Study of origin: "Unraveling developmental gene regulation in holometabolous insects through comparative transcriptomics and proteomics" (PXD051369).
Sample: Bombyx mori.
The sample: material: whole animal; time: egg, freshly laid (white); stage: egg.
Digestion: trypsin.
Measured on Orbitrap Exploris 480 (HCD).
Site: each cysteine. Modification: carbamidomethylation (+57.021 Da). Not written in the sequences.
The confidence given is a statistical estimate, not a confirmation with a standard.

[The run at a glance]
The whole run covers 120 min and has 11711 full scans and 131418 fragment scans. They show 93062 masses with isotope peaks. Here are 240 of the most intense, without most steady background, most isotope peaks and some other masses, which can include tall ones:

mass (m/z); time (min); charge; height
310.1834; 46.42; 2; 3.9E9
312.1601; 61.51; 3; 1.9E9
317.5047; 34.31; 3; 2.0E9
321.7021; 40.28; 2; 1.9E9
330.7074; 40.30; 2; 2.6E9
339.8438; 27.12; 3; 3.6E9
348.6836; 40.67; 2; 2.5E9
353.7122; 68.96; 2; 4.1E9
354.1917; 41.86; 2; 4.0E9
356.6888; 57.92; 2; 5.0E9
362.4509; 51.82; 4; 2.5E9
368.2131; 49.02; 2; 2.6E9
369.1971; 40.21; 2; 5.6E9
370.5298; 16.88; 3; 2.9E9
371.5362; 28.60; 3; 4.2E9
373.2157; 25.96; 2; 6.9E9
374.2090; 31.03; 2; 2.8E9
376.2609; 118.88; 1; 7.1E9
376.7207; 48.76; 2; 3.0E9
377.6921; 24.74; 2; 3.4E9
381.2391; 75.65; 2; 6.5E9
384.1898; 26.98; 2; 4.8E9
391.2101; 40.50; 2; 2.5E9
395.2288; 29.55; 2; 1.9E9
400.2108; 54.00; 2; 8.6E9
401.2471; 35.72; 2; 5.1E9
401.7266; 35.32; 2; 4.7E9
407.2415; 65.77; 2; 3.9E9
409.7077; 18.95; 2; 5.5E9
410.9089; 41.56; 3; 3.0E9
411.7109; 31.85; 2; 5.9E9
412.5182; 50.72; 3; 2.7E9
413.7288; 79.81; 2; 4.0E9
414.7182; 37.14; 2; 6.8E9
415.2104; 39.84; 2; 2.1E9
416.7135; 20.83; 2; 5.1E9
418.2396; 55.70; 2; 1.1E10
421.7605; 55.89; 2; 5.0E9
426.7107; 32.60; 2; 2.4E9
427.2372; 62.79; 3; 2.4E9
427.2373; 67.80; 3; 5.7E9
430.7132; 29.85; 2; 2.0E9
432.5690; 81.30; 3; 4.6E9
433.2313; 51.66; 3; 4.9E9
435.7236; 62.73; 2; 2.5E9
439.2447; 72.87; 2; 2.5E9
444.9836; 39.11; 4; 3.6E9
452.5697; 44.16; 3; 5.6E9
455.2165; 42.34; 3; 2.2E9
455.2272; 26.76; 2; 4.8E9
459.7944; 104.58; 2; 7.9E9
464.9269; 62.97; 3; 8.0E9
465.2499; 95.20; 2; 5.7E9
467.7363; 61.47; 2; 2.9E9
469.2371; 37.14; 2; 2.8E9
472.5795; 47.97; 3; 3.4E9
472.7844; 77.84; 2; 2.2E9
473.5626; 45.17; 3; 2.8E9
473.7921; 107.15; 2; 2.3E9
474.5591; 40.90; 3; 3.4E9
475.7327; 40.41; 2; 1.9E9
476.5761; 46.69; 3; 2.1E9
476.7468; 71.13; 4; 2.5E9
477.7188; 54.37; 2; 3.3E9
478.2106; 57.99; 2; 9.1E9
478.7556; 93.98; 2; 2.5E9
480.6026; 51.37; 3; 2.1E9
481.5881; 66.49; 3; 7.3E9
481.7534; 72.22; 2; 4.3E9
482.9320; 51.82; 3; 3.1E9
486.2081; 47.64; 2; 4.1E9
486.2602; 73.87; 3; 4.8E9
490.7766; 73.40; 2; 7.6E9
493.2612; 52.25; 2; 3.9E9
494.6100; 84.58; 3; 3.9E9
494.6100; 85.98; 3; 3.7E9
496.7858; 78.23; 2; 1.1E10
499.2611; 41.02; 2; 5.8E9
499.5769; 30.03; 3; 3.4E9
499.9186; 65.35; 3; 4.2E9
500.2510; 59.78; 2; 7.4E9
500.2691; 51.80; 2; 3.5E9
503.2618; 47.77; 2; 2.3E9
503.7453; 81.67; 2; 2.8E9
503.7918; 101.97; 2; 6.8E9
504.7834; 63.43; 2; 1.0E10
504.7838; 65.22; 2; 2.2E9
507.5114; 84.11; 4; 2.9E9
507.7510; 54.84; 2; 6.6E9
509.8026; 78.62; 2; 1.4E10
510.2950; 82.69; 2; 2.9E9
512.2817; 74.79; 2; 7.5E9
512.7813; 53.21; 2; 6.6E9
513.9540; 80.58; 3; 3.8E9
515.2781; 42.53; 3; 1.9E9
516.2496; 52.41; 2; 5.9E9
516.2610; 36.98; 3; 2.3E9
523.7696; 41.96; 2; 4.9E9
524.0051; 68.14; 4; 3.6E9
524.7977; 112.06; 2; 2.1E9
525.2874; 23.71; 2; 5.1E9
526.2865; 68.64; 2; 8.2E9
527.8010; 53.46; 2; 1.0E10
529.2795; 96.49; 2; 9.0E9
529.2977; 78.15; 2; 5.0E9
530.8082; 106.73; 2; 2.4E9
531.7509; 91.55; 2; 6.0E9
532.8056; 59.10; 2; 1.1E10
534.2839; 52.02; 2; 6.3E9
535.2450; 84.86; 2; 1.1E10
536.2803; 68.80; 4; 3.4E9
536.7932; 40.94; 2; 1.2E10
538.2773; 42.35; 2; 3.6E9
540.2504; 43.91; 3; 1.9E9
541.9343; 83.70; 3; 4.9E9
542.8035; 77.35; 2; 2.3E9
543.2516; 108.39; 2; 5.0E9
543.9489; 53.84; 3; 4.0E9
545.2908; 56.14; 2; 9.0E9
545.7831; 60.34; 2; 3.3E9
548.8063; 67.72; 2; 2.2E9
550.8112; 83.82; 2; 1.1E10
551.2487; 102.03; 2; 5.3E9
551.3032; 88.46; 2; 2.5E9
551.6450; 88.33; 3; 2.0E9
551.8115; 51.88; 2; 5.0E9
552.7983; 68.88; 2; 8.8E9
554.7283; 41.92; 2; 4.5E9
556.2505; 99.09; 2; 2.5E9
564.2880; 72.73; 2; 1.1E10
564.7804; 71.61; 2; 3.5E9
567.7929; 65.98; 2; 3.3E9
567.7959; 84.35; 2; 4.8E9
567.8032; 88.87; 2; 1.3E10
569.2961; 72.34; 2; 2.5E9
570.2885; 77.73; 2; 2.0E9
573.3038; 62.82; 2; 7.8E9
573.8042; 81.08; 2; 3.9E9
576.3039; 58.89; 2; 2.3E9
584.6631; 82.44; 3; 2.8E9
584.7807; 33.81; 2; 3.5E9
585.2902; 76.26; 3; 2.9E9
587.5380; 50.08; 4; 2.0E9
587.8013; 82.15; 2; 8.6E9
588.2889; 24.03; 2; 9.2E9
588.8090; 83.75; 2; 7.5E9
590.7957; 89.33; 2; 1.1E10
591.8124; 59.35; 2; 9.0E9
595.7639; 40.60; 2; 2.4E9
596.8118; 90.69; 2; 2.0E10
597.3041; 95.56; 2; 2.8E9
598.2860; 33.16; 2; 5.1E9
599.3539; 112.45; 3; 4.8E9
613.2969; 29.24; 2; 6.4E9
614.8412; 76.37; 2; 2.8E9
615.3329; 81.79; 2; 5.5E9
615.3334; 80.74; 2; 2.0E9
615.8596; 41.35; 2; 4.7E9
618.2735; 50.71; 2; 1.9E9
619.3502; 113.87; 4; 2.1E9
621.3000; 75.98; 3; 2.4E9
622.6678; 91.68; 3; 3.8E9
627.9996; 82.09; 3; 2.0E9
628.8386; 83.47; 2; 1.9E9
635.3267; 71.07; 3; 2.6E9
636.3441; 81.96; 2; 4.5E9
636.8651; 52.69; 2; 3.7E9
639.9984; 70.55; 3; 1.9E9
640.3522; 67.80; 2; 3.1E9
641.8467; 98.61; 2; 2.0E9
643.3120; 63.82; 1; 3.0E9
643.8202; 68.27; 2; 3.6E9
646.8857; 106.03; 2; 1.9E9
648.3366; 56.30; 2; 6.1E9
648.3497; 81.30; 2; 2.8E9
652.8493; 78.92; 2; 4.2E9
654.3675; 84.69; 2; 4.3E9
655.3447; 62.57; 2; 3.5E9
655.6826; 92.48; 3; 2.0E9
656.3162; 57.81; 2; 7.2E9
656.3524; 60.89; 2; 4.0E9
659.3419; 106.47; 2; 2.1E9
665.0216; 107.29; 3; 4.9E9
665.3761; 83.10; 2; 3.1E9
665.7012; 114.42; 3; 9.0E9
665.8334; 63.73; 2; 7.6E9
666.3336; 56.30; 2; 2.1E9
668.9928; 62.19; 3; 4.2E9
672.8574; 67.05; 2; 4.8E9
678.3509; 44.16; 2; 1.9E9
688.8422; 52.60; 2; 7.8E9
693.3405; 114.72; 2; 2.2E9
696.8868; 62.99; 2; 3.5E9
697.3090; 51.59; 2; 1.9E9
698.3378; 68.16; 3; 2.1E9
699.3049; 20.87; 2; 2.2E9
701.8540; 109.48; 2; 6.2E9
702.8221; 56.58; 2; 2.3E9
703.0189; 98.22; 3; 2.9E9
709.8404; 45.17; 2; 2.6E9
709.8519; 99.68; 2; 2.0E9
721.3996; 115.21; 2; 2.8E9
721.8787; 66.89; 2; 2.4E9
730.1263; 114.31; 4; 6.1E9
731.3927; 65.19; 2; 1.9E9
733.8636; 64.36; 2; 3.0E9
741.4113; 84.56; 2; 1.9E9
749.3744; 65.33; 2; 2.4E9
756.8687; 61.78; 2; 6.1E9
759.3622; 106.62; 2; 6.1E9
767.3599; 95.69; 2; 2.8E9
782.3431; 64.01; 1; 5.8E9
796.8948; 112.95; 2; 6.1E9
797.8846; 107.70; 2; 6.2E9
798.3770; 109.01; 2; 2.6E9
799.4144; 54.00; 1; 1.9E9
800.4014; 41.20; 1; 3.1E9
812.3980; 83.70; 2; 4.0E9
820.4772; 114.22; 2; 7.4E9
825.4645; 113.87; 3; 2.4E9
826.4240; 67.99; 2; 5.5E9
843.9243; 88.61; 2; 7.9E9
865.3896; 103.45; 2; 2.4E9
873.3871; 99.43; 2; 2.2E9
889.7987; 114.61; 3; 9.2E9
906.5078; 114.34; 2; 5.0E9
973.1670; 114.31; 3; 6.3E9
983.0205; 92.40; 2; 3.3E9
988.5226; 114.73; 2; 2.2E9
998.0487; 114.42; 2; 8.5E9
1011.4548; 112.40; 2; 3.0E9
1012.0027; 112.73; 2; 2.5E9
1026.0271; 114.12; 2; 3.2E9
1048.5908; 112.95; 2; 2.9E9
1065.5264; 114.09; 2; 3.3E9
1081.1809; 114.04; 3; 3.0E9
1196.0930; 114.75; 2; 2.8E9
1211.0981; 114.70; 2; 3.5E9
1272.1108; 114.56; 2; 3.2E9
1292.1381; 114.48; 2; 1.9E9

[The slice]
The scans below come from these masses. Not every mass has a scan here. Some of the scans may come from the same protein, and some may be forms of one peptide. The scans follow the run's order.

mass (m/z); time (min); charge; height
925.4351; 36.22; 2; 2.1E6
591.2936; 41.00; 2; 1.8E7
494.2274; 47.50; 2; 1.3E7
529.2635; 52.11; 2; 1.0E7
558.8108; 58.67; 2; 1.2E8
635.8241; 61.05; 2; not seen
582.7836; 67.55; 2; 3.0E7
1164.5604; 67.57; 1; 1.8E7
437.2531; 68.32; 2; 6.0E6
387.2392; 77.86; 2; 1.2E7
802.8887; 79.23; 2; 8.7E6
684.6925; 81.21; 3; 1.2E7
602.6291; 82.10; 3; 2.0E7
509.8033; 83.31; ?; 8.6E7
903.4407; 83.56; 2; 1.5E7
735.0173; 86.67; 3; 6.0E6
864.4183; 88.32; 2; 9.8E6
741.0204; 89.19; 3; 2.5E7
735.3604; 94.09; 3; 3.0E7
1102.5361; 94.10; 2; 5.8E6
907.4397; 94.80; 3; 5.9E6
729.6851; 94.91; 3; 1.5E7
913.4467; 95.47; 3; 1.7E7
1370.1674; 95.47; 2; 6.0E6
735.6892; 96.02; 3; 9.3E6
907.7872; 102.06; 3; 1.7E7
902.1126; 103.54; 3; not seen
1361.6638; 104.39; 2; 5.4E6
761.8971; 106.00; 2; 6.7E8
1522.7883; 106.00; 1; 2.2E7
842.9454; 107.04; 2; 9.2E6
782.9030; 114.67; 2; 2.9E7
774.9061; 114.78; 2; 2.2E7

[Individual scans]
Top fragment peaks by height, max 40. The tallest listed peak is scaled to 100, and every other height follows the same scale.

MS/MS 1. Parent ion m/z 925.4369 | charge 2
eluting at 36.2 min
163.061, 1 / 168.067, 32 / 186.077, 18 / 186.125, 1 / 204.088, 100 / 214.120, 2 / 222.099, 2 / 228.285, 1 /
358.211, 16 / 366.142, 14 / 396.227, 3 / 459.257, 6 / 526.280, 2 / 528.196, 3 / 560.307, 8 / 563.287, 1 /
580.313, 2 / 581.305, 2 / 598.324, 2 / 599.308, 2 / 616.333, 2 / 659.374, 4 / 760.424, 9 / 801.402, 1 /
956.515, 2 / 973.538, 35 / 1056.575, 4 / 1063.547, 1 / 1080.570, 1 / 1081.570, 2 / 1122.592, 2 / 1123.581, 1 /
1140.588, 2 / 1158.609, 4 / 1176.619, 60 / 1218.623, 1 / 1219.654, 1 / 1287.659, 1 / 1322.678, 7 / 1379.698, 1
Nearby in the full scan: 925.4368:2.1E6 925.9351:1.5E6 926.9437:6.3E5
Ion assignments:
y4	358.211
y5	459.257
y6	560.307
y7	659.374
y8	760.424
b2	214.120
b6	616.333
b4-18	396.227
b6-18	598.324
b6-17	599.308
a2	186.125
oxonium HexNAc-2H2O	168.067
oxonium HexNAc-H2O	186.077
oxonium HexNAc	204.088
oxonium HexHexNAc	366.142
oxonium Hex2HexNAc	528.196
Y0	973.538
Y1	1176.619
Y1+Fuc	1322.678
Y2	1379.698
Leading candidate: N[+876.3223]VTVTTPGGK
Certainty: strong, 90%
Runners-up: none

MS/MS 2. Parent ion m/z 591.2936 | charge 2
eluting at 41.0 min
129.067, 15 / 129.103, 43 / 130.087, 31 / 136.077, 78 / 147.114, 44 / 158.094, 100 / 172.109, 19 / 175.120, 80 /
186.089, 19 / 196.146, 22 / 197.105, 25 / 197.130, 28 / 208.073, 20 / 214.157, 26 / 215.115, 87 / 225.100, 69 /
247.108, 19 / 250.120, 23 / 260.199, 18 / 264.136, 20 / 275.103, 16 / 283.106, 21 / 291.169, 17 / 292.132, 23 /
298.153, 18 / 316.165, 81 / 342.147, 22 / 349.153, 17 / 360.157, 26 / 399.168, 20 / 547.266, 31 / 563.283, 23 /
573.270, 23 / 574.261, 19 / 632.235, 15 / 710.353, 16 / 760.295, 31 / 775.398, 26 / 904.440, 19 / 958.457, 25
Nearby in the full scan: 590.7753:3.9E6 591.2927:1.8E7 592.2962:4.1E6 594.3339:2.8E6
Ion assignments:
y1	147.114
y3	291.169
y6	563.283
y7	710.353
y1-18	129.103
y1-17	130.087
a2	214.157
Leading candidate: QIETFGSQSGK
Certainty: strong, 90%
Runners-up: none

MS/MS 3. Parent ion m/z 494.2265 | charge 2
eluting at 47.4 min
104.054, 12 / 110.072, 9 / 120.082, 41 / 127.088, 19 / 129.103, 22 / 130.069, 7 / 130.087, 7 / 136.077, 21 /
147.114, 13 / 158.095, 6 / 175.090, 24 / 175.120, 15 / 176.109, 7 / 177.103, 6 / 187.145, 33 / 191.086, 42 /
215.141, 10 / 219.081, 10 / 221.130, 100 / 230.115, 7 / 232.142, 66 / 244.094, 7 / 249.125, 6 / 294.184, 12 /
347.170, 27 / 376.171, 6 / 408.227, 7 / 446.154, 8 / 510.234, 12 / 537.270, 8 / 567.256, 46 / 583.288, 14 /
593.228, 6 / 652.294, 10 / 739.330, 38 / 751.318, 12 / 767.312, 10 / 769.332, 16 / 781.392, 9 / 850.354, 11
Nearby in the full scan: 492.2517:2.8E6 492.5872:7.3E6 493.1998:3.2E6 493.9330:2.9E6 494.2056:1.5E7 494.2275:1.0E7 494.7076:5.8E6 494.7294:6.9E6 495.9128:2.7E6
Ion assignments:
y1	147.114
y2	294.184
y3	408.227
y4	537.270
y5	652.294
y6	739.330
b2	249.125
y1-18	129.103
y1-17	130.087
a2	221.130
int SDEN	446.154
imm F	120.082
Leading candidate: TFSDENFK
Certainty: very strong, 99%
Runners-up: none

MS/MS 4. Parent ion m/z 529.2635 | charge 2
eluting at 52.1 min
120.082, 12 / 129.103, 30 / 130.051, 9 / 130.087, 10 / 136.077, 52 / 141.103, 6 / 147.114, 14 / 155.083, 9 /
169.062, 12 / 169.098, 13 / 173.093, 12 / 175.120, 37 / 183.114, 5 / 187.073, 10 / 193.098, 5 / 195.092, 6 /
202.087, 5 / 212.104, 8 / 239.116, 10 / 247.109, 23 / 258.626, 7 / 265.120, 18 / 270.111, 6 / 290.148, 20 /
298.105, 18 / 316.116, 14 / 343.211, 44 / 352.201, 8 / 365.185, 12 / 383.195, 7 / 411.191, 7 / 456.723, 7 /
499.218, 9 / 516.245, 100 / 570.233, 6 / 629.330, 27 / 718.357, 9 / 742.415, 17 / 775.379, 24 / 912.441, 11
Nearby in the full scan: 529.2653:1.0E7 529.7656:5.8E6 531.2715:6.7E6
Ion assignments:
y1	175.120
y2	290.148
y4	516.245
y4^2	258.626
y5	629.330
y6	742.415
b2	187.073
b3	316.116
y4-17	499.218
b2-18	169.062
b3-18	298.105
b4-18	411.191
Leading candidate: EGELLPEDR
Certainty: very strong, 99%
Runners-up: none

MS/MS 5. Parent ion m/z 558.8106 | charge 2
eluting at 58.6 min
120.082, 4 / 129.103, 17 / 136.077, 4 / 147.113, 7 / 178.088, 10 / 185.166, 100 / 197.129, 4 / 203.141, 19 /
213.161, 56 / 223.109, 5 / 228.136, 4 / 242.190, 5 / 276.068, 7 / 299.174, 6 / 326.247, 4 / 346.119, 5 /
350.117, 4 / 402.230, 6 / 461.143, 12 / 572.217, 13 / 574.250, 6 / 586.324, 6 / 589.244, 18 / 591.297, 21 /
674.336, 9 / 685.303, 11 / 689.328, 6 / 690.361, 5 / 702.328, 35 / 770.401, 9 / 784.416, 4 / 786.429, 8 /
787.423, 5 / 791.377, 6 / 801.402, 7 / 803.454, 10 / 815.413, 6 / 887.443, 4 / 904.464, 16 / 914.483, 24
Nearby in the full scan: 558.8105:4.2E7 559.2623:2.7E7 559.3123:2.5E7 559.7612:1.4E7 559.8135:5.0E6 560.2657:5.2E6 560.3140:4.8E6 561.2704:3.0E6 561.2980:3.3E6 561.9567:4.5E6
Ion assignments:
y2	203.141
y7	791.377
y8	904.464
b2	213.161
b3	326.247
b7	786.429
b8	914.483
y8-17	887.443
a2	185.166
int IK	242.190
int DC	276.068
int GQI	299.174
int CGQ	346.119
Leading candidate: IVIKDCGQIA
Certainty: strong, 90%
Runners-up: none

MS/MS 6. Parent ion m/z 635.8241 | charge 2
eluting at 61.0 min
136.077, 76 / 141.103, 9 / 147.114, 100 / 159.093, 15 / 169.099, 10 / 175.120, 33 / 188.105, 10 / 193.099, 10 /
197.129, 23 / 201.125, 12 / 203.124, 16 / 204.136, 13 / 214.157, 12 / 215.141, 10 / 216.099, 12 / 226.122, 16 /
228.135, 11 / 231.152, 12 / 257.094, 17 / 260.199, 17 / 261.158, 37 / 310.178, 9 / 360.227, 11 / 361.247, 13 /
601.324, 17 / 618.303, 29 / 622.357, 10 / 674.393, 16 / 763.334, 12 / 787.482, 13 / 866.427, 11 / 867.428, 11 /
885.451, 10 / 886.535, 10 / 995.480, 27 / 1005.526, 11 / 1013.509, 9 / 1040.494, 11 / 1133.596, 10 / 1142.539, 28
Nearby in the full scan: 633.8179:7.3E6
Ion assignments:
y1	147.114
y2	260.199
y3	361.247
y5	622.357
y7	866.427
y8	995.480
y9	1142.539
b6	763.334
y7 isotope	867.428
Leading candidate: KFEDENFTLK
Certainty: very strong, 99%
Runners-up: none

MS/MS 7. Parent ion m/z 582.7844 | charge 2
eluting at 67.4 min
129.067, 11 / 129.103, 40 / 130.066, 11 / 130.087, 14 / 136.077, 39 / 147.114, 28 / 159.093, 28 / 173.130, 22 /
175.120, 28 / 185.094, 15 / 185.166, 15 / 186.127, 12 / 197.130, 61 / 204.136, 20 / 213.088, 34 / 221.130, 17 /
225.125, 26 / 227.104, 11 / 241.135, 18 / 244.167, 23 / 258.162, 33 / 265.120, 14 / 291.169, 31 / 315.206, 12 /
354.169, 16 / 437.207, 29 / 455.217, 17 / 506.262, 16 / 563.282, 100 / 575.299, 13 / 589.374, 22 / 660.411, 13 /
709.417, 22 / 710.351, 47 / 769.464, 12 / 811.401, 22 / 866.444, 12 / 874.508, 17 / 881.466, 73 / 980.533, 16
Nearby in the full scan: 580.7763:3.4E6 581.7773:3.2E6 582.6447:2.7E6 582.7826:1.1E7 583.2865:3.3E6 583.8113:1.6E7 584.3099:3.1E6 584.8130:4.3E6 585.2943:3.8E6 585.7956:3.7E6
Compared with scan 2, this peptide measures about 17.02 Da lighter. Shared peaks include that scan's y1, y3, y6 and y7.
Ion assignments:
y1	147.114
y2	204.136
y3	291.169
y5	506.262
y6	563.282
y7	710.351
y8	811.401
b2	225.125
b3	354.169
b4	455.217
y1-18	129.103
y1-17	130.087
y2-18	186.127
b4-18	437.207
a2	197.130
Leading candidate: [-17.0265]-QIETFGSQSGK
Certainty: very strong, 99%
Runners-up: none

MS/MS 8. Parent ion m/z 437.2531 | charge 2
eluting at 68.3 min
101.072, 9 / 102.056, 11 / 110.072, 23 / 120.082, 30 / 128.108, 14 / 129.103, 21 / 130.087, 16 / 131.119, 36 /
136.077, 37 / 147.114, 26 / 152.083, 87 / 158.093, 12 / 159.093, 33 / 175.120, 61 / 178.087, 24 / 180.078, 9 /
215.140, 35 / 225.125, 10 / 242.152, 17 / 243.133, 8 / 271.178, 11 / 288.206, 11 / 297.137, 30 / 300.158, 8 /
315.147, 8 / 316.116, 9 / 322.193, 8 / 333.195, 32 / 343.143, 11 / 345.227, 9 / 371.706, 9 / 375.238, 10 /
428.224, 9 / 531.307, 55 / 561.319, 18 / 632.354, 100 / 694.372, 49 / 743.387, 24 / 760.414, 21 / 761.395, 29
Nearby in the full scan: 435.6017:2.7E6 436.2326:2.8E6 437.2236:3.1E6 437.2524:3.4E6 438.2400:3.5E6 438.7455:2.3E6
Ion assignments:
y1	175.120
y2	288.206
y4	561.319
y5	632.354
y6	760.414
b2	242.152
y1-17	158.093
y2-17	271.178
y6-17	743.387
y6-18^2	371.706
b2-17	225.125
imm Q	101.072
imm W	159.093
Leading candidate: LQASWLR
Certainty: very strong, 99%
Runners-up: none

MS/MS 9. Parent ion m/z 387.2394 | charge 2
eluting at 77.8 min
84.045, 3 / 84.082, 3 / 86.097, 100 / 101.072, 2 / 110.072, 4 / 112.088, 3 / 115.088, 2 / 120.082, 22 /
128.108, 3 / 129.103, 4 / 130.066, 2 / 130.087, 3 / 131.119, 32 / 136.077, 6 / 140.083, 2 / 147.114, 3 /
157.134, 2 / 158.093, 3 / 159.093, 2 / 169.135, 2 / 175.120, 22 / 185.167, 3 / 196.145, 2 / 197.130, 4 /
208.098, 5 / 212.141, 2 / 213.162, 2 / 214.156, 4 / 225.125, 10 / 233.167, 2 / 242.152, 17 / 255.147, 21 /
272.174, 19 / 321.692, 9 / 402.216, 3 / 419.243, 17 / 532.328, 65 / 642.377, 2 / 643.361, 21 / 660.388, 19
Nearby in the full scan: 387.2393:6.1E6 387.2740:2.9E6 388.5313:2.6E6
Ion assignments:
y1	175.120
y3	419.243
y4	532.328
y6	660.388
b3	242.152
y1-17	158.093
y3-17	402.216
y6-17	643.361
a3	214.156
imm L/I	86.097
imm R-17	112.088
Leading candidate: LGAIIMR
Certainty: strong, 90%
Runners-up: none

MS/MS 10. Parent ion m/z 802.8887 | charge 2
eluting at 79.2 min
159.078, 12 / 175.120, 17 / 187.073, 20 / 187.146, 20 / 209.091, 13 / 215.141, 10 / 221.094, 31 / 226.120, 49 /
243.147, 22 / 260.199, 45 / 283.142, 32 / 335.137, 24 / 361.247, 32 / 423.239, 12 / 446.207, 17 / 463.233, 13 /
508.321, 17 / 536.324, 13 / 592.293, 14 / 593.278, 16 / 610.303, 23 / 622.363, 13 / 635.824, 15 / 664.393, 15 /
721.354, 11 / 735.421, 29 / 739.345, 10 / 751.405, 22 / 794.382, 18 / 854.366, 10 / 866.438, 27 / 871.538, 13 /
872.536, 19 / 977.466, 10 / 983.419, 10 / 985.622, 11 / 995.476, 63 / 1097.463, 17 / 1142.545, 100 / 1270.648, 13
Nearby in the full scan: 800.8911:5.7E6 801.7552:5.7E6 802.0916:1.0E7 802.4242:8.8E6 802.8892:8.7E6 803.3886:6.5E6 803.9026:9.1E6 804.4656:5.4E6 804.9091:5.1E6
Against scan 6, the neutral mass is about 334.13 Da heavier. Shared peaks include that scan's y2, y3, y5, y7, y8 and y9. Shifted by that mass: scan 6's b6 to 1097.463 (b9 here).
Ion assignments:
y2	260.199
y3	361.247
y4	508.321
y5	622.363
y6	751.405
y7	866.438
y8	995.476
y9	1142.545
y10	1270.648
y10^2	635.824
y12^2	721.354
b2	221.094
b3	335.137
b4	463.233
b5	610.303
b6	739.345
b7	854.366
b8	983.419
b9	1097.463
y8-18	977.466
b4-17	446.207
b5-18	592.293
b5-17	593.278
precursor-17^2	794.382
int TL-28	187.146
int TL	215.141
int NK	243.147
Leading candidate: YGNKFEDENFTLK
Certainty: very strong, 99%
Runners-up: none

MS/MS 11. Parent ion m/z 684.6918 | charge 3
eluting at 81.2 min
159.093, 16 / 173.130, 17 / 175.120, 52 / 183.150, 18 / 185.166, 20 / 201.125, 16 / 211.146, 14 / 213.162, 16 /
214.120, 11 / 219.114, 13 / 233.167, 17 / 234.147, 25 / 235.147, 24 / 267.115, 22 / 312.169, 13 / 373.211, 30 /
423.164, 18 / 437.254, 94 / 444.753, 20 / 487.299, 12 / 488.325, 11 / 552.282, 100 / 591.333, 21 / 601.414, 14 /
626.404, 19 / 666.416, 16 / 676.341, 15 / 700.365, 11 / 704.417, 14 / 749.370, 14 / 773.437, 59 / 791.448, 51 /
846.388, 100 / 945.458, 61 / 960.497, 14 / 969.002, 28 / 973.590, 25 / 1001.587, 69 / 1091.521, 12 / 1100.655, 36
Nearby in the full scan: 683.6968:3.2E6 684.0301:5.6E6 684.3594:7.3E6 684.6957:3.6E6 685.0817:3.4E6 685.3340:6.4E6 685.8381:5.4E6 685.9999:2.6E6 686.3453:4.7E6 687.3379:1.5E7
Ion assignments: no ion series assigned
Leading candidate: unknown

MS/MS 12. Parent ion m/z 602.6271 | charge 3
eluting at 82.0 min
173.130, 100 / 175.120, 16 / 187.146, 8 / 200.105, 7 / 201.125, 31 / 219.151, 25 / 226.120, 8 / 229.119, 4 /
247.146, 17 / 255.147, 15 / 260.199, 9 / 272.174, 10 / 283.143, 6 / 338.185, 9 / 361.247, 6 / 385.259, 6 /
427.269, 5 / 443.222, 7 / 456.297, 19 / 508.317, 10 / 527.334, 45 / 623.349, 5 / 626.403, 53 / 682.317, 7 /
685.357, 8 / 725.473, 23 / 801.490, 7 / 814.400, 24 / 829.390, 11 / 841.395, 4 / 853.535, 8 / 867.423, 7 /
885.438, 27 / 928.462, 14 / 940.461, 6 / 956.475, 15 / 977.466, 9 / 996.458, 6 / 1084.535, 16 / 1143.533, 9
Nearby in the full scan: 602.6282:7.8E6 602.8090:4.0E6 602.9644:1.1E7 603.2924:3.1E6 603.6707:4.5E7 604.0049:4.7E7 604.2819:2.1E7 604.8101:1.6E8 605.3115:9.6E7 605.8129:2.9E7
Relative to scan 10, the neutral mass is about 201.10 Da heavier. Recurring here: that scan's y2, y3 and y4.
Ion assignments:
y2	260.199
y3	361.247
y4	508.317
y5	623.349
y7	867.423
y8	996.458
y9	1143.533
b2	201.125
a2	173.130
Leading candidate: SIYGNKFEDEN[+0.9840]FTLK
Certainty: very strong, 98%
Runners-up: none

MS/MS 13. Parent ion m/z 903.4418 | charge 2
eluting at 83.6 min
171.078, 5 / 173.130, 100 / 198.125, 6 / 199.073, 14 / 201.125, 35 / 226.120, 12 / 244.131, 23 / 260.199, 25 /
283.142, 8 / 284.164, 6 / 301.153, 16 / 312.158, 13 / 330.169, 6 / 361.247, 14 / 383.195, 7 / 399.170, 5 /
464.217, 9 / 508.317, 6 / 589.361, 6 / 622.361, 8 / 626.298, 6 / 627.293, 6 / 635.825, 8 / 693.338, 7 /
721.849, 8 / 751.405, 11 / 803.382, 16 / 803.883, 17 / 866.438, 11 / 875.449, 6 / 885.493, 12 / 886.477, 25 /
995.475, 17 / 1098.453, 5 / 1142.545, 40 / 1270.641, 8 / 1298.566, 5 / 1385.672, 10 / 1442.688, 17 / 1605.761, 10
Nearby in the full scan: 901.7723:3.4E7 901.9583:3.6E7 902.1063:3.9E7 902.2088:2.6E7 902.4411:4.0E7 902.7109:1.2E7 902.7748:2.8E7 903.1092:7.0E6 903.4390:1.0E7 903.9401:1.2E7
The same neutral mass as scan 12, in a different charge state, but 2 min later. A modification may sit on another residue here, which would move the fragments between the two sites. The peaks in common include that scan's b2, y2, y3 and y4.
Ion assignments:
y2	260.199
y3	361.247
y4	508.317
y5	622.361
y6	751.405
y7	866.438
y8	995.475
y9	1142.545
y10	1270.641
y10^2	635.825
y11	1385.672
y11^2	693.338
y12	1442.688
y12^2	721.849
y13	1605.761
y13^2	803.382
b2	201.125
b11	1298.566
a2	173.130
int N[+0.9840]K	244.131
int GN[+0.9840]K	301.153
int YGN[+0.9840]K	464.217
y13^2 isotope	803.883
Leading candidate: SIYGN[+0.9840]KFEDENFTLK
Certainty: very strong, 99%
Runners-up: none

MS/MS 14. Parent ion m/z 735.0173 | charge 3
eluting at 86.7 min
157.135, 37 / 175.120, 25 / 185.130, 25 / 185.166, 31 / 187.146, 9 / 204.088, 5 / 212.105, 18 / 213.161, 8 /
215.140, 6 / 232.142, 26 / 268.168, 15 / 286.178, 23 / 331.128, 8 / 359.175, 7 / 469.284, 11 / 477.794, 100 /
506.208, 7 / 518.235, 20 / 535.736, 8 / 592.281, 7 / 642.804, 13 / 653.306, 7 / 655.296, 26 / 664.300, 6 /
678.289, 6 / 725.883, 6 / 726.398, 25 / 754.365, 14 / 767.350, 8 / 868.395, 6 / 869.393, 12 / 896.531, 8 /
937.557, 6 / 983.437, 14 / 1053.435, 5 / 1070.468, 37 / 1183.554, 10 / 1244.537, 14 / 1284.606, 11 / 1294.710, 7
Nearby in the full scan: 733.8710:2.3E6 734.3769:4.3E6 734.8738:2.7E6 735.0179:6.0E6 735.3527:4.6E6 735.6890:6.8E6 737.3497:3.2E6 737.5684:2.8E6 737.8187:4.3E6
Ion assignments:
y7	653.306
y8	767.350
y9	868.395
y13	1244.537
y19^3	664.300
b2	213.161
y14-17^2	678.289
a2	185.166
Leading candidate: VIPNFM[+15.9949]LQGGDFTNHN[-17.0265]GTGGK
Certainty: very weak, 30%
Runners-up: none

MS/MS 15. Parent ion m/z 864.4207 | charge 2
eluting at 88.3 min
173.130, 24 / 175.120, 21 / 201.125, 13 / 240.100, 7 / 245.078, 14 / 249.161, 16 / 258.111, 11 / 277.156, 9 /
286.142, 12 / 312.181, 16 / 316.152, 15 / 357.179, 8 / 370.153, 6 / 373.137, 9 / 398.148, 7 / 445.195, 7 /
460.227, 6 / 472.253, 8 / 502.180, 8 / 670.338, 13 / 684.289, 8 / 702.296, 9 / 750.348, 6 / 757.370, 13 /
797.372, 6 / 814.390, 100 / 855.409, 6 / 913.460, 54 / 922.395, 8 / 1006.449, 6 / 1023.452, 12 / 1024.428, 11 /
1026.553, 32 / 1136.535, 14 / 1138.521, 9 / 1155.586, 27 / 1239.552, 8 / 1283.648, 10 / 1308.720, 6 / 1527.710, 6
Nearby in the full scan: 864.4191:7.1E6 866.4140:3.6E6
Ion assignments:
y1	175.120
y6	670.338
y7	757.370
y8	814.390
y9	913.460
y10	1026.553
y11	1155.586
y12	1283.648
y14	1527.710
b2	201.125
b3	316.152
b4	445.195
b6	702.296
b6-18	684.289
b7-18	797.372
a2	173.130
precursor-18^2	855.409
int EQ-18	240.100
int DE	245.078
int EQ	258.111
int DEQ	373.137
int DEQE	502.180
Leading candidate: SLDEQELVGSGGYFAR
Certainty: very strong, 99%
Runners-up: none

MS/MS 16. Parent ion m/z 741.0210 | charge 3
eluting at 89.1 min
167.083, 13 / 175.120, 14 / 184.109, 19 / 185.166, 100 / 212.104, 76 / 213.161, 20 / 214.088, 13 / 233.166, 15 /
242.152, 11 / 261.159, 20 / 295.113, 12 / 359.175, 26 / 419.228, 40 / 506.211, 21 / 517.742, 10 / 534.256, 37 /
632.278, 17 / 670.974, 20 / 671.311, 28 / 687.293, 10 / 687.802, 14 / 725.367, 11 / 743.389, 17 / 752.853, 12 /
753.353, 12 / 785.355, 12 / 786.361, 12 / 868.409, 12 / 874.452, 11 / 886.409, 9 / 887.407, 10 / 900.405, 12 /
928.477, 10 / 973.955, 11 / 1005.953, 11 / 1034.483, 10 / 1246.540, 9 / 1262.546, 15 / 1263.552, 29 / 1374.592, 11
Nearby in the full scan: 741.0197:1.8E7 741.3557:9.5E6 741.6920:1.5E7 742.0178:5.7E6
Ion assignments:
y3	261.159
y5	419.228
y6	534.256
y7	671.311
y8	785.355
y9	886.409
y13	1262.546
b2	213.161
y14-17^2	687.293
a2	185.166
int PNF	359.175
int PNFM[+15.9949]	506.211
y9 isotope	887.407
Leading candidate: VIPNFM[+15.9949]LQGGDFTNHN[+0.9840]GTGGK
Certainty: strong, 85%
Runners-up: VIP[+15.9949]NFMLQGGDFTNHN[+0.9840]GTGGK [very weak, 5%]

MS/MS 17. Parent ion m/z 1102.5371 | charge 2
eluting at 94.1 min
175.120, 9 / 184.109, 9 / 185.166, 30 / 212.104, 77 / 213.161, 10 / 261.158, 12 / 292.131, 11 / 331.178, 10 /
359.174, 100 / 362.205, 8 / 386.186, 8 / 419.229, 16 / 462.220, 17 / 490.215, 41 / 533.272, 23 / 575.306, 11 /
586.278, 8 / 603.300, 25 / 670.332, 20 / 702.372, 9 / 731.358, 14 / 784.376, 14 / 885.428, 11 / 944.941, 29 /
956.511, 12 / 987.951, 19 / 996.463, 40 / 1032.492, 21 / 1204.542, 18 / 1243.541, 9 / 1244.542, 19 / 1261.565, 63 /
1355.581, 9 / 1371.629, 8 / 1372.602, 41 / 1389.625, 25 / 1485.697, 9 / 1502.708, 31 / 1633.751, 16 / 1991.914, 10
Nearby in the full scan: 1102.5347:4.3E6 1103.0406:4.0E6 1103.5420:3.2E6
Against scan 16, the neutral mass is about 16.98 Da lighter. Shared peaks include that scan's b2, y3 and y5.
Ion assignments:
y3	261.158
y4	362.205
y5	419.229
y6	533.272
y7	670.332
y8	784.376
y9	885.428
y10	1032.492
y12	1204.542
y13	1261.565
y14	1389.625
y15	1502.708
y16	1633.751
y19	1991.914
y19^2	996.463
b2	213.161
b6	702.372
y13-17	1244.542
y14-17	1372.602
y19-17^2	987.951
a2	185.166
int PN-28	184.109
int PN	212.104
int PNF	359.174
int PNFM	490.215
int PNFML	603.300
int PNFMLQ	731.358
Leading candidate: VIPNFMLQGGDFTNHNGTGGK
Certainty: very strong, 99%
Runners-up: none

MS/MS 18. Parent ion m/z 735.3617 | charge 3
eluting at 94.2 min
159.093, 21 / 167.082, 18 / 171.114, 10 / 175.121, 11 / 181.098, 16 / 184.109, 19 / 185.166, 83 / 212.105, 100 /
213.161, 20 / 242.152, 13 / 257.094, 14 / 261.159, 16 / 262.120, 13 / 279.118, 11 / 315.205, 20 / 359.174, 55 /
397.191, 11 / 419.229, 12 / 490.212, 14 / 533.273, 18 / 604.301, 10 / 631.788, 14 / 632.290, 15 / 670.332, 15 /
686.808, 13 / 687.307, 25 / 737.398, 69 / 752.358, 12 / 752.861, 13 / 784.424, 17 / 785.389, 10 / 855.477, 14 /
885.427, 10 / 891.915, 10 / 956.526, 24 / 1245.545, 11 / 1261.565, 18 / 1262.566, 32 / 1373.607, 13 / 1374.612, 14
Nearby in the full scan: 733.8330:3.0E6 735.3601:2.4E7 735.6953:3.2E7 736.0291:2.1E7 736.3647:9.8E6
Same neutral mass as scan 17, in a different charge state and at about the same time. The peaks in common include scan 17's b2, y3, y5, y6, y7, y9 and y13.
Ion assignments:
y3	261.159
y5	419.229
y6	533.273
y7	670.332
y9	885.427
y13	1261.565
y18^3	632.290
b2	213.161
y14-17^2	686.808
a2	185.166
int PNF	359.174
Leading candidate: VIPNFMLQGGDFTNHNGTGGK
Certainty: strong, 90%
Runners-up: none

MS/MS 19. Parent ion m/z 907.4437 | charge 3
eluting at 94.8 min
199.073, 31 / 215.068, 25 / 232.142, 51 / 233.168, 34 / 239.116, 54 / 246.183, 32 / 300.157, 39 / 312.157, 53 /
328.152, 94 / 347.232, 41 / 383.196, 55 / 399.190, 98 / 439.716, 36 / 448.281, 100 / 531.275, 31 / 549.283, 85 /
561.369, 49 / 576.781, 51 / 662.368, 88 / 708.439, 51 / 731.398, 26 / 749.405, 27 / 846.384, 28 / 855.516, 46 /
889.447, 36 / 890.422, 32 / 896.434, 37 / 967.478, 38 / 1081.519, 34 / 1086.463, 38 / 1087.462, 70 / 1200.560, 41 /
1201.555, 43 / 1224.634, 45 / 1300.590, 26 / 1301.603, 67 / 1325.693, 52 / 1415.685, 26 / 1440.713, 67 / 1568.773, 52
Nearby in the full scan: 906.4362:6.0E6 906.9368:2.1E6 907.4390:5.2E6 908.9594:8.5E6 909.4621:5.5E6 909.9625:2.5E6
Ion assignments:
y2	246.183
y3	347.232
y4	448.281
y5	561.369
y6	708.439
y11	1224.634
y12	1325.693
y13	1440.713
y15	1568.773
b2	239.116
b6	549.283
b7	662.368
b8	749.405
b9	896.434
b10	967.478
b11	1081.519
b12^2	576.781
b6-18	531.275
b9-18^2	439.716
int TN[-17.0265]	199.073
Leading candidate: HTGPGVLSM[+15.9949]ANAGADTN[-17.0265]GSQFFITTVK
Certainty: weak, 45%
Runners-up: HTGPGVLSM[+15.9949]ANAGADTNGSQ[-17.0265]FFITTVK [very weak, 25%]

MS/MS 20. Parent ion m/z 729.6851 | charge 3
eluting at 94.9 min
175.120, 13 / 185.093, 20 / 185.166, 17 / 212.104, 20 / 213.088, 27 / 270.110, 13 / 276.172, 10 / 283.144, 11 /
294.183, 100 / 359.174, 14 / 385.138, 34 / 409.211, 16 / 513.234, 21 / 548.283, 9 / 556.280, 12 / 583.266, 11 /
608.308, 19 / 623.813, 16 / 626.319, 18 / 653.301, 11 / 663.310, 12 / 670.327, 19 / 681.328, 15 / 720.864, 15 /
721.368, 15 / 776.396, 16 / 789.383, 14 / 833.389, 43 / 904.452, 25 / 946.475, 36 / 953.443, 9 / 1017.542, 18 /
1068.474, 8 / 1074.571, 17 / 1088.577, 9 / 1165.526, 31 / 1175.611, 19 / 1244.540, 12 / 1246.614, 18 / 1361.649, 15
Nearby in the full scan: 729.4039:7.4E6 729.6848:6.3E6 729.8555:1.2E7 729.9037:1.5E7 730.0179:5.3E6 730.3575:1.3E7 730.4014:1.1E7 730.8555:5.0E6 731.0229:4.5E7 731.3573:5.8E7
Ion assignments:
y7	670.327
y13	1244.540
y7-17	653.301
a2	185.166
Leading candidate: VIPNFMLQGGDFTN[-17.0265]HNGTGGK
Certainty: very weak, 15%
Runners-up: VIPNFMLQGGDFTNHN[-17.0265]GTGGK [very weak, 10%]

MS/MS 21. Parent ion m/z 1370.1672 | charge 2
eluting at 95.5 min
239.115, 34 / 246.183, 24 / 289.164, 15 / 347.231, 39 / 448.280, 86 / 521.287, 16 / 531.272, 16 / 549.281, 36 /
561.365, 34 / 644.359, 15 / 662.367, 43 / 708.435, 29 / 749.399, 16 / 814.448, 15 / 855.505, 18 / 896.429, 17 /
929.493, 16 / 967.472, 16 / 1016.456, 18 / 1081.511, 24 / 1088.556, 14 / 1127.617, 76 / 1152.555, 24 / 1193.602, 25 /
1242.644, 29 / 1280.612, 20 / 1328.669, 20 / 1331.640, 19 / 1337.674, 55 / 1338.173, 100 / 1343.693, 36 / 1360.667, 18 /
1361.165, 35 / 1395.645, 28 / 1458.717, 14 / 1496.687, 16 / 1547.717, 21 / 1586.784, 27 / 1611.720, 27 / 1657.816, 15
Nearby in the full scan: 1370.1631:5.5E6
Ion assignments:
y2	246.183
y3	347.231
y4	448.280
y5	561.365
y6	708.435
y7	855.505
y10	1127.617
y11	1242.644
y12	1343.693
y13	1458.717
y15	1586.784
y16	1657.816
b2	239.115
b6	549.281
b7	662.367
b8	749.399
b9	896.429
b10	967.472
b11	1081.511
b12	1152.555
b14	1280.612
b15	1395.645
b16	1496.687
b17	1611.720
b6-18	531.272
b7-18	644.359
b12-64	1088.556
b15-64	1331.640
b17-64	1547.717
a6	521.287
precursor-64^2	1337.674
precursor-18^2	1360.667
precursor-17^2	1361.165
precursor-64^2 isotope	1338.173
Leading candidate: HTGPGVLSM[+15.9949]ANAGADTN[+0.9840]GSQFFITTVK picked at isotope +1
Certainty: strong, 90%
Runners-up: none

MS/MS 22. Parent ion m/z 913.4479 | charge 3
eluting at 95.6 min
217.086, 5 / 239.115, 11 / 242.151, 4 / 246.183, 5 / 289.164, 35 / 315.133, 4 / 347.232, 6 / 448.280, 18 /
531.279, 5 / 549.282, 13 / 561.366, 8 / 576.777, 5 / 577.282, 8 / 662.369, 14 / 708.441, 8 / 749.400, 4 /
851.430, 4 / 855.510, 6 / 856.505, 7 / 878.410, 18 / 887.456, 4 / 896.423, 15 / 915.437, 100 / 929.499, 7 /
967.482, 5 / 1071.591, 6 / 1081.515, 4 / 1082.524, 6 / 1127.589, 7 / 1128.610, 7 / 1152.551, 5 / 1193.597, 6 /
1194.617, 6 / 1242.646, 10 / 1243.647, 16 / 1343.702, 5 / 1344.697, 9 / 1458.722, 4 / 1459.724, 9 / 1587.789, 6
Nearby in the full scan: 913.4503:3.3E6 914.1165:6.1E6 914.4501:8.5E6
Ion assignments:
y2	246.183
y3	347.232
y4	448.280
y5	561.366
y6	708.441
y7	855.510
y9	1071.591
y10	1128.610
y11	1242.646
y12	1343.702
y13	1458.722
b2	239.115
b6	549.282
b7	662.369
b8	749.400
b9	896.423
b10	967.482
b11	1081.515
b12	1152.551
b12^2	576.777
b6-18	531.279
int AGAD	315.133
y12 isotope	1344.697
Leading candidate: HTGPGVLSM[+15.9949]ANAGADTNGSQ[+0.9840]FFITTVK
Certainty: weak, 55%
Runners-up: HTGPGVLSM[+15.9949]ANAGADTN[+0.9840]GSQFFITTVK [weak, 40%]

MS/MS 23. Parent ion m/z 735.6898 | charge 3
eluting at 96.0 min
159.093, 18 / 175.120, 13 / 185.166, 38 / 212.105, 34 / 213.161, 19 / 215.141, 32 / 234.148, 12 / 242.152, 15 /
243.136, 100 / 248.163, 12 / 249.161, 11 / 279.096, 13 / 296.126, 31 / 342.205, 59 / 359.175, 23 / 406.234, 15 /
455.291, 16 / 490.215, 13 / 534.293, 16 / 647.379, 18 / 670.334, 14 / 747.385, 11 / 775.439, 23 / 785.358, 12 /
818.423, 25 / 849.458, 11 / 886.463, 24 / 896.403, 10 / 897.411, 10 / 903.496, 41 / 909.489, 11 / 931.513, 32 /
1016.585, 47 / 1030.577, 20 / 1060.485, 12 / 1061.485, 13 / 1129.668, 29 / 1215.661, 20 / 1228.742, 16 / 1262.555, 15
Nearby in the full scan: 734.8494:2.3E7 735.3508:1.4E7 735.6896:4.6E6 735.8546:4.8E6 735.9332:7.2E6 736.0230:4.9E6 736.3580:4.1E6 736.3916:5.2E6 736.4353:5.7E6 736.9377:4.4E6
Ion assignments:
y7	670.334
y8	785.358
y13	1262.555
b2	213.161
a2	185.166
Leading candidate: VIPNFMLQGGDFTN[+0.9840]HNGTGGK
Certainty: very weak, 35%
Runners-up: VIPNFMLQGGDFTNHN[+0.9840]GTGGK [very weak, 20%]

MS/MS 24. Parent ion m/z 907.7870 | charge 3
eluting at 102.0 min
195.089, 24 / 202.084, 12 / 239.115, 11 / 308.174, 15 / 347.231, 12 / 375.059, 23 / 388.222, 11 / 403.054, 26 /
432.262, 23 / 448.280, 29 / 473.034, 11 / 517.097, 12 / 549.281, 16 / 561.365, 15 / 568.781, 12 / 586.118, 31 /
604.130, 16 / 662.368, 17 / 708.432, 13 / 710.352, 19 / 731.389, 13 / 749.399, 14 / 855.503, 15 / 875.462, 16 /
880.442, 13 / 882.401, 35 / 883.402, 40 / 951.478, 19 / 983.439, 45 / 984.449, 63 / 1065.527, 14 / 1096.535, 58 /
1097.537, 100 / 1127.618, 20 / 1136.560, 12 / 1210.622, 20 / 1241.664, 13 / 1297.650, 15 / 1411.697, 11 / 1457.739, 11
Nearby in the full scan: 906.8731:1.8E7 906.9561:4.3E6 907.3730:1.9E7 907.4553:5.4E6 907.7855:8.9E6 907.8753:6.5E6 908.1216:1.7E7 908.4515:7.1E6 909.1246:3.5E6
Ion assignments:
y3	347.231
y4	448.280
y5	561.365
y6	708.432
y7	855.503
y10	1127.618
y11	1241.664
y13	1457.739
b2	239.115
b6	549.281
b7	662.368
b8	749.399
b9	880.442
b10	951.478
b11	1065.527
b12	1136.560
b12^2	568.781
b8-18	731.389
Leading candidate: HTGPGVLSMANAGADTNGSQFFITTVK
Certainty: very strong, 99%
Runners-up: none

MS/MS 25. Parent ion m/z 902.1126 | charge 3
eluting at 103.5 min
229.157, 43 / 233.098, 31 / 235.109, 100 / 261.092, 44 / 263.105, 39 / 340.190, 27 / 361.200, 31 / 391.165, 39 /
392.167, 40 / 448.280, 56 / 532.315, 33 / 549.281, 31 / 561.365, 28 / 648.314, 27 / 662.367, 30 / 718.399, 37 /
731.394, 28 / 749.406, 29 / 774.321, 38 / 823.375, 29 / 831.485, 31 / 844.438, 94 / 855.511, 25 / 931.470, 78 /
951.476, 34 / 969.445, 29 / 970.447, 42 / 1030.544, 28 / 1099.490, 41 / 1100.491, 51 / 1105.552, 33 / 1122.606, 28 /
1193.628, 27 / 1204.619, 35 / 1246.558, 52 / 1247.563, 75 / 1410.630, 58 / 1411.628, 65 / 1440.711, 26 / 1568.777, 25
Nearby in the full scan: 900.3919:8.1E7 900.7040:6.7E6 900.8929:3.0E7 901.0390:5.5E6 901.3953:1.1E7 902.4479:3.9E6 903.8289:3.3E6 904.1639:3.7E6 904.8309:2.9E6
Ion assignments:
y4	448.280
y5	561.365
y7	855.511
y13	1440.711
y15	1568.777
b6	549.281
b7	662.367
b8	749.406
b10	951.476
y2-17	229.157
b8-18	731.394
Leading candidate: HTGPGVLSMANAGADTN[-17.0265]GSQFFITTVK
Certainty: very weak, 25%
Runners-up: HTGPGVLSMANAGADTNGSQ[-17.0265]FFITTVK [very weak, 15%]

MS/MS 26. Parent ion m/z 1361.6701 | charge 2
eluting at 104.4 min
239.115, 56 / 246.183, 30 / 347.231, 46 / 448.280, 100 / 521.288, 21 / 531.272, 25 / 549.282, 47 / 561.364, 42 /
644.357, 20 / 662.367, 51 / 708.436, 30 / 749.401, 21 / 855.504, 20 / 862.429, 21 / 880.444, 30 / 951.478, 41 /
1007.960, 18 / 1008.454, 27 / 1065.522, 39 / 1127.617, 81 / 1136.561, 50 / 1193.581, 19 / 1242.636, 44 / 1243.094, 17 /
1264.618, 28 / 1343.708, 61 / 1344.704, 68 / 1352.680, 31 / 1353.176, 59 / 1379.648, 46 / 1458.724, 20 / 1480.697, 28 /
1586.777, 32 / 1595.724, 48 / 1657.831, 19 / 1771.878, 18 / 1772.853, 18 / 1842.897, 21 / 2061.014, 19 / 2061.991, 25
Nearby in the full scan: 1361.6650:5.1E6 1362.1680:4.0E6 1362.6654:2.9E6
Against scan 24, this peptide measures about 0.99 Da heavier. The peaks in common include scan 24's b11, b12, y3, y4, y5, y6, y7 and y10. Moved by the same mass: that scan's y11 to 1242.636, y13 to 1458.724.
Ion assignments:
y2	246.183
y3	347.231
y4	448.280
y5	561.364
y6	708.436
y7	855.504
y10	1127.617
y11	1242.636
y13	1458.724
y15	1586.777
y16	1657.831
y17	1771.878
y18	1842.897
b2	239.115
b6	549.282
b7	662.367
b8	749.401
b9	880.444
b10	951.478
b11	1065.522
b12	1136.561
b13	1193.581
b14	1264.618
b15	1379.648
b16	1480.697
b17	1595.724
b21^2	1007.960
b6-18	531.272
b7-18	644.357
b9-18	862.429
a6	521.288
b21^2 isotope	1008.454
Leading candidate: HTGPGVLSMANAGADTN[+0.9840]GSQFFITTVK
Certainty: very strong, 99%
Runners-up: none

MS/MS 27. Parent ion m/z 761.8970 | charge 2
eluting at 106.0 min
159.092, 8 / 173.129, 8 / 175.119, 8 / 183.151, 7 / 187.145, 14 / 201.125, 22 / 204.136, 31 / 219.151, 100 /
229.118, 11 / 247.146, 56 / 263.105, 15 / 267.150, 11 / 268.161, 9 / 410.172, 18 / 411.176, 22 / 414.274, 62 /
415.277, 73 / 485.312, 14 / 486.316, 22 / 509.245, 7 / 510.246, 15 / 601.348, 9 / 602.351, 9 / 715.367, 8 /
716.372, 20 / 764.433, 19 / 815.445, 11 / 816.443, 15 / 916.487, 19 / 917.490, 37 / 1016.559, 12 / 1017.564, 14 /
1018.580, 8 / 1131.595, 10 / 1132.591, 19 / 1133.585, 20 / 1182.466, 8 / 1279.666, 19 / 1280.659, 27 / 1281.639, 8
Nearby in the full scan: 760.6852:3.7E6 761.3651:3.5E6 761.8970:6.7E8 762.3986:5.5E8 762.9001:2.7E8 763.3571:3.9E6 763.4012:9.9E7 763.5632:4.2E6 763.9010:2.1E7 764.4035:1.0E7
Ion assignments:
y2	204.136
y4	414.274
y5	485.312
y7	715.367
b2	247.146
b4	509.245
a2	219.151
int FFD	410.172
Leading candidate: VFFDVTVDDAPLGK
Certainty: strong, 90%
Runners-up: none

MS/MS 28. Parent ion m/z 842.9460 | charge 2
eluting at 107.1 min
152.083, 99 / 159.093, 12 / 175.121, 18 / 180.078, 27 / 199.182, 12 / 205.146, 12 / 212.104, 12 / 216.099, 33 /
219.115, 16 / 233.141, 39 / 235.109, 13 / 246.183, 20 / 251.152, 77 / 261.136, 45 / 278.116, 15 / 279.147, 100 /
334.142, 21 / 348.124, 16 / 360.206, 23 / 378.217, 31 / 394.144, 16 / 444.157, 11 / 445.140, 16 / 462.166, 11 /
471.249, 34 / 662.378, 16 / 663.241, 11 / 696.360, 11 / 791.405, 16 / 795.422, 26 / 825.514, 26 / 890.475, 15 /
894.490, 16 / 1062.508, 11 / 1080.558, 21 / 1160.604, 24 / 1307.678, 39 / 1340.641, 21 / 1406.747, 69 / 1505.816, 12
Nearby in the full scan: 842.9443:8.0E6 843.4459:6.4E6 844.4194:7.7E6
Ion assignments:
y2	246.183
y7	791.405
y8	890.475
y11	1160.604
y12	1307.678
y13	1406.747
y14	1505.816
b1	180.078
b2	279.147
b3	378.217
b7	795.422
b8	894.490
b10	1080.558
b12	1340.641
b2-18	261.136
b3-18	360.206
a1	152.083
a2	251.152
Leading candidate: [+42.0106]-HVVFGNVVEGMEVVK
Certainty: moderate, 65%
Runners-up: none

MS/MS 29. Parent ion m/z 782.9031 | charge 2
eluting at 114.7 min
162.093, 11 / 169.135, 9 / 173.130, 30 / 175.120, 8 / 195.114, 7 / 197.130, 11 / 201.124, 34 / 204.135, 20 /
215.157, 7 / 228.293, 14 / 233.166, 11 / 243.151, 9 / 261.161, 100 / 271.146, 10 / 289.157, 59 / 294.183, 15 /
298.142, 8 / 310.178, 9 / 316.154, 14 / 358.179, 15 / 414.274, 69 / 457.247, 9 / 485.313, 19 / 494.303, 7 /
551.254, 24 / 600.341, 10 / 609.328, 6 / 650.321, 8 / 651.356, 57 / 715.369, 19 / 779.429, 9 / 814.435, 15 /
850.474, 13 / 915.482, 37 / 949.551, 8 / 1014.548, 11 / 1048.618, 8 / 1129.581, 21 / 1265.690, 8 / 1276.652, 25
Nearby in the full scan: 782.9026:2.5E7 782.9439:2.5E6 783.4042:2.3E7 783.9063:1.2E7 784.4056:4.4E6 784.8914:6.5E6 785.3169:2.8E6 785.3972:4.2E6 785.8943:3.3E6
Against scan 27, the neutral mass is about 42.01 Da heavier. Shared peaks include that scan's y2, y4, y5 and y7. Shifted by that mass: scan 27's b2 to 289.157, b4 to 551.254.
Ion assignments:
y2	204.135
y4	414.274
y5	485.313
y6	600.341
y7	715.369
y8	814.435
y9	915.482
y10	1014.548
y11	1129.581
y12	1276.652
b2	289.157
b4	551.254
b5	650.321
b2-18	271.146
a2	261.161
int VT-28	173.130
int VT	201.124
int DVT-18	298.142
int DVT	316.154
Leading candidate: [+42.0106]-VFFDVTVDDAPLGK
Certainty: moderate, 80%
Runners-up: none

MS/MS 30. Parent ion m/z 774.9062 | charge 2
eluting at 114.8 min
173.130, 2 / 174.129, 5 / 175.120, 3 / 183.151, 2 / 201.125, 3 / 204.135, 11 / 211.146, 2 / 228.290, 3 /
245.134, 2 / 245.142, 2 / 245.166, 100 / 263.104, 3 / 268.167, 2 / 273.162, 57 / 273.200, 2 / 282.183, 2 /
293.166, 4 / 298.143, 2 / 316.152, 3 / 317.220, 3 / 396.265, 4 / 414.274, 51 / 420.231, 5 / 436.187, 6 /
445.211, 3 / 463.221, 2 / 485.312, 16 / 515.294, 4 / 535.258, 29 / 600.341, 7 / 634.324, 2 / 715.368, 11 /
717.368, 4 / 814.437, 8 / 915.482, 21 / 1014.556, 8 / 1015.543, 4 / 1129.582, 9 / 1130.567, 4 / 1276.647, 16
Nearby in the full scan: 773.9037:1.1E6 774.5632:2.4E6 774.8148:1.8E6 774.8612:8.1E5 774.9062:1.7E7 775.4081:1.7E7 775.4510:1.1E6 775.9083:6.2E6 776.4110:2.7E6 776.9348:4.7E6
Relative to scan 27, the neutral mass is about 26.02 Da heavier. The peaks in common include scan 27's y2, y4, y5 and y7. Shifted by that mass: scan 27's b2 to 273.162, b4 to 535.258.
Ion assignments:
y2	204.135
y3	317.220
y4	414.274
y5	485.312
y6	600.341
y7	715.368
y8	814.437
y9	915.482
y10	1014.556
y11	1129.582
y12	1276.647
b2	273.162
b3	420.231
b4	535.258
b5	634.324
y4-18	396.265
b6-18	717.368
a2	245.166
int VT-28	173.130
int PL-28	183.151
int VT	201.125
int PL	211.146
int FD	263.104
int PLG	268.167
int APL	282.183
int DVT-18	298.143
int DVT	316.152
int FDVT	463.221
Leading candidate: [+26.0157]-VFFDVTVDDAPLGK
Certainty: strong, 85%
Runners-up: none

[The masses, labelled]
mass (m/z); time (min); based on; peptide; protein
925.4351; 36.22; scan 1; N[+876.3223]VTVTTPGGK; gamma-glutamylcyclotransferase (A0A8R2LUS9)
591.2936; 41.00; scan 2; QIETFGSQSGK; Peptidyl-prolyl cis-trans isomerase (Q5CCL3)
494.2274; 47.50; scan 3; TFSDENFK; a variant or close relative of Peptidyl-prolyl cis-trans isomerase (Q5CCL3)
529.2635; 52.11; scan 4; EGELLPEDR; gamma-glutamylcyclotransferase (A0A8R2LUS9)
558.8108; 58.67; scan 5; IVIKDCGQIA; Peptidyl-prolyl cis-trans isomerase (Q5CCL3)
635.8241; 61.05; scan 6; KFEDENFTLK; Peptidyl-prolyl cis-trans isomerase (Q5CCL3)
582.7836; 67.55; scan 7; [-17.0265]-QIETFGSQSGK; Peptidyl-prolyl cis-trans isomerase (Q5CCL3)
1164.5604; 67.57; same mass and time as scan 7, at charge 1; [-17.0265]-QIETFGSQSGK; Peptidyl-prolyl cis-trans isomerase (Q5CCL3)
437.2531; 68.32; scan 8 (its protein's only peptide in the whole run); LQASWLR; Nucleoporin Nup54 (A0A8R2DN48) (rests on one peptide)
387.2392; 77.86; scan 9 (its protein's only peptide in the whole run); LGAIIMR; Uncharacterized protein (A0A8R2AJD1) (rests on one peptide)
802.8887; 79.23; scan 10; YGNKFEDENFTLK; Peptidyl-prolyl cis-trans isomerase (Q5CCL3)
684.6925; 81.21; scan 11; unassigned; -
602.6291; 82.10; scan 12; SIYGNKFEDEN[+0.9840]FTLK; Peptidyl-prolyl cis-trans isomerase (Q5CCL3)
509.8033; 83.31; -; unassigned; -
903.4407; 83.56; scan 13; SIYGN[+0.9840]KFEDENFTLK; Peptidyl-prolyl cis-trans isomerase (Q5CCL3)
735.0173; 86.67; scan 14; VIPNFM[+15.9949]LQGGDFTNHN[-17.0265]GTGGK (only a guess); Peptidyl-prolyl cis-trans isomerase (Q5CCL3), if the peptide is right
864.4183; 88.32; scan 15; SLDEQELVGSGGYFAR; gamma-glutamylcyclotransferase (A0A8R2LUS9)
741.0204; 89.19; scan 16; VIPNFM[+15.9949]LQGGDFTNHN[+0.9840]GTGGK (site uncertain); Peptidyl-prolyl cis-trans isomerase (Q5CCL3)
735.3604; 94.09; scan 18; VIPNFMLQGGDFTNHNGTGGK; Peptidyl-prolyl cis-trans isomerase (Q5CCL3)
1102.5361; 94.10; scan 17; VIPNFMLQGGDFTNHNGTGGK; Peptidyl-prolyl cis-trans isomerase (Q5CCL3)
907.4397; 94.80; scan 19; HTGPGVLSM[+15.9949]ANAGADTN[-17.0265]GSQFFITTVK (only a guess); Peptidyl-prolyl cis-trans isomerase (Q5CCL3), if the peptide is right
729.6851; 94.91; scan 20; VIPNFMLQGGDFTN[-17.0265]HNGTGGK (only a guess); Peptidyl-prolyl cis-trans isomerase (Q5CCL3), if the peptide is right
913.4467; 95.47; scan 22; HTGPGVLSM[+15.9949]ANAGADTNGSQ[+0.9840]FFITTVK (site uncertain); Peptidyl-prolyl cis-trans isomerase (Q5CCL3)
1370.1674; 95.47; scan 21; HTGPGVLSM[+15.9949]ANAGADTN[+0.9840]GSQFFITTVK picked at isotope +1; Peptidyl-prolyl cis-trans isomerase (Q5CCL3)
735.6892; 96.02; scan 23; VIPNFMLQGGDFTN[+0.9840]HNGTGGK (only a guess); Peptidyl-prolyl cis-trans isomerase (Q5CCL3), if the peptide is right
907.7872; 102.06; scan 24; HTGPGVLSMANAGADTNGSQFFITTVK; Peptidyl-prolyl cis-trans isomerase (Q5CCL3)
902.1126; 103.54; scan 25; HTGPGVLSMANAGADTN[-17.0265]GSQFFITTVK (only a guess); Peptidyl-prolyl cis-trans isomerase (Q5CCL3), if the peptide is right
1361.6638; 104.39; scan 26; HTGPGVLSMANAGADTN[+0.9840]GSQFFITTVK; Peptidyl-prolyl cis-trans isomerase (Q5CCL3)
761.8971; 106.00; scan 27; VFFDVTVDDAPLGK; Peptidyl-prolyl cis-trans isomerase (Q5CCL3)
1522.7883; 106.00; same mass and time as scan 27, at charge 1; VFFDVTVDDAPLGK; Peptidyl-prolyl cis-trans isomerase (Q5CCL3)
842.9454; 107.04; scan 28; [+42.0106]-HVVFGNVVEGMEVVK (uncertain); Peptidyl-prolyl cis-trans isomerase (Q5CCL3), if the peptide is right
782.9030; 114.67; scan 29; [+42.0106]-VFFDVTVDDAPLGK (uncertain); Peptidyl-prolyl cis-trans isomerase (Q5CCL3), if the peptide is right
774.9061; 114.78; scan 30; [+26.0157]-VFFDVTVDDAPLGK; Peptidyl-prolyl cis-trans isomerase (Q5CCL3)

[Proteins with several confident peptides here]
- Scans 1, 4 and 15: 3 peptides of gamma-glutamylcyclotransferase (A0A8R2LUS9). These scans cover residues 103-128 and 146-154 of its 732 residues.
- Scans 2, 3, 5, 6, 7, 10, 12, 13, 16, 17, 18, 21, 22, 24, 26, 27 and 30: 9 peptides of Peptidyl-prolyl cis-trans isomerase (Q5CCL3) or of its close relatives. Scans 14, 19, 20, 23, 25, 28 and 29 may belong here too.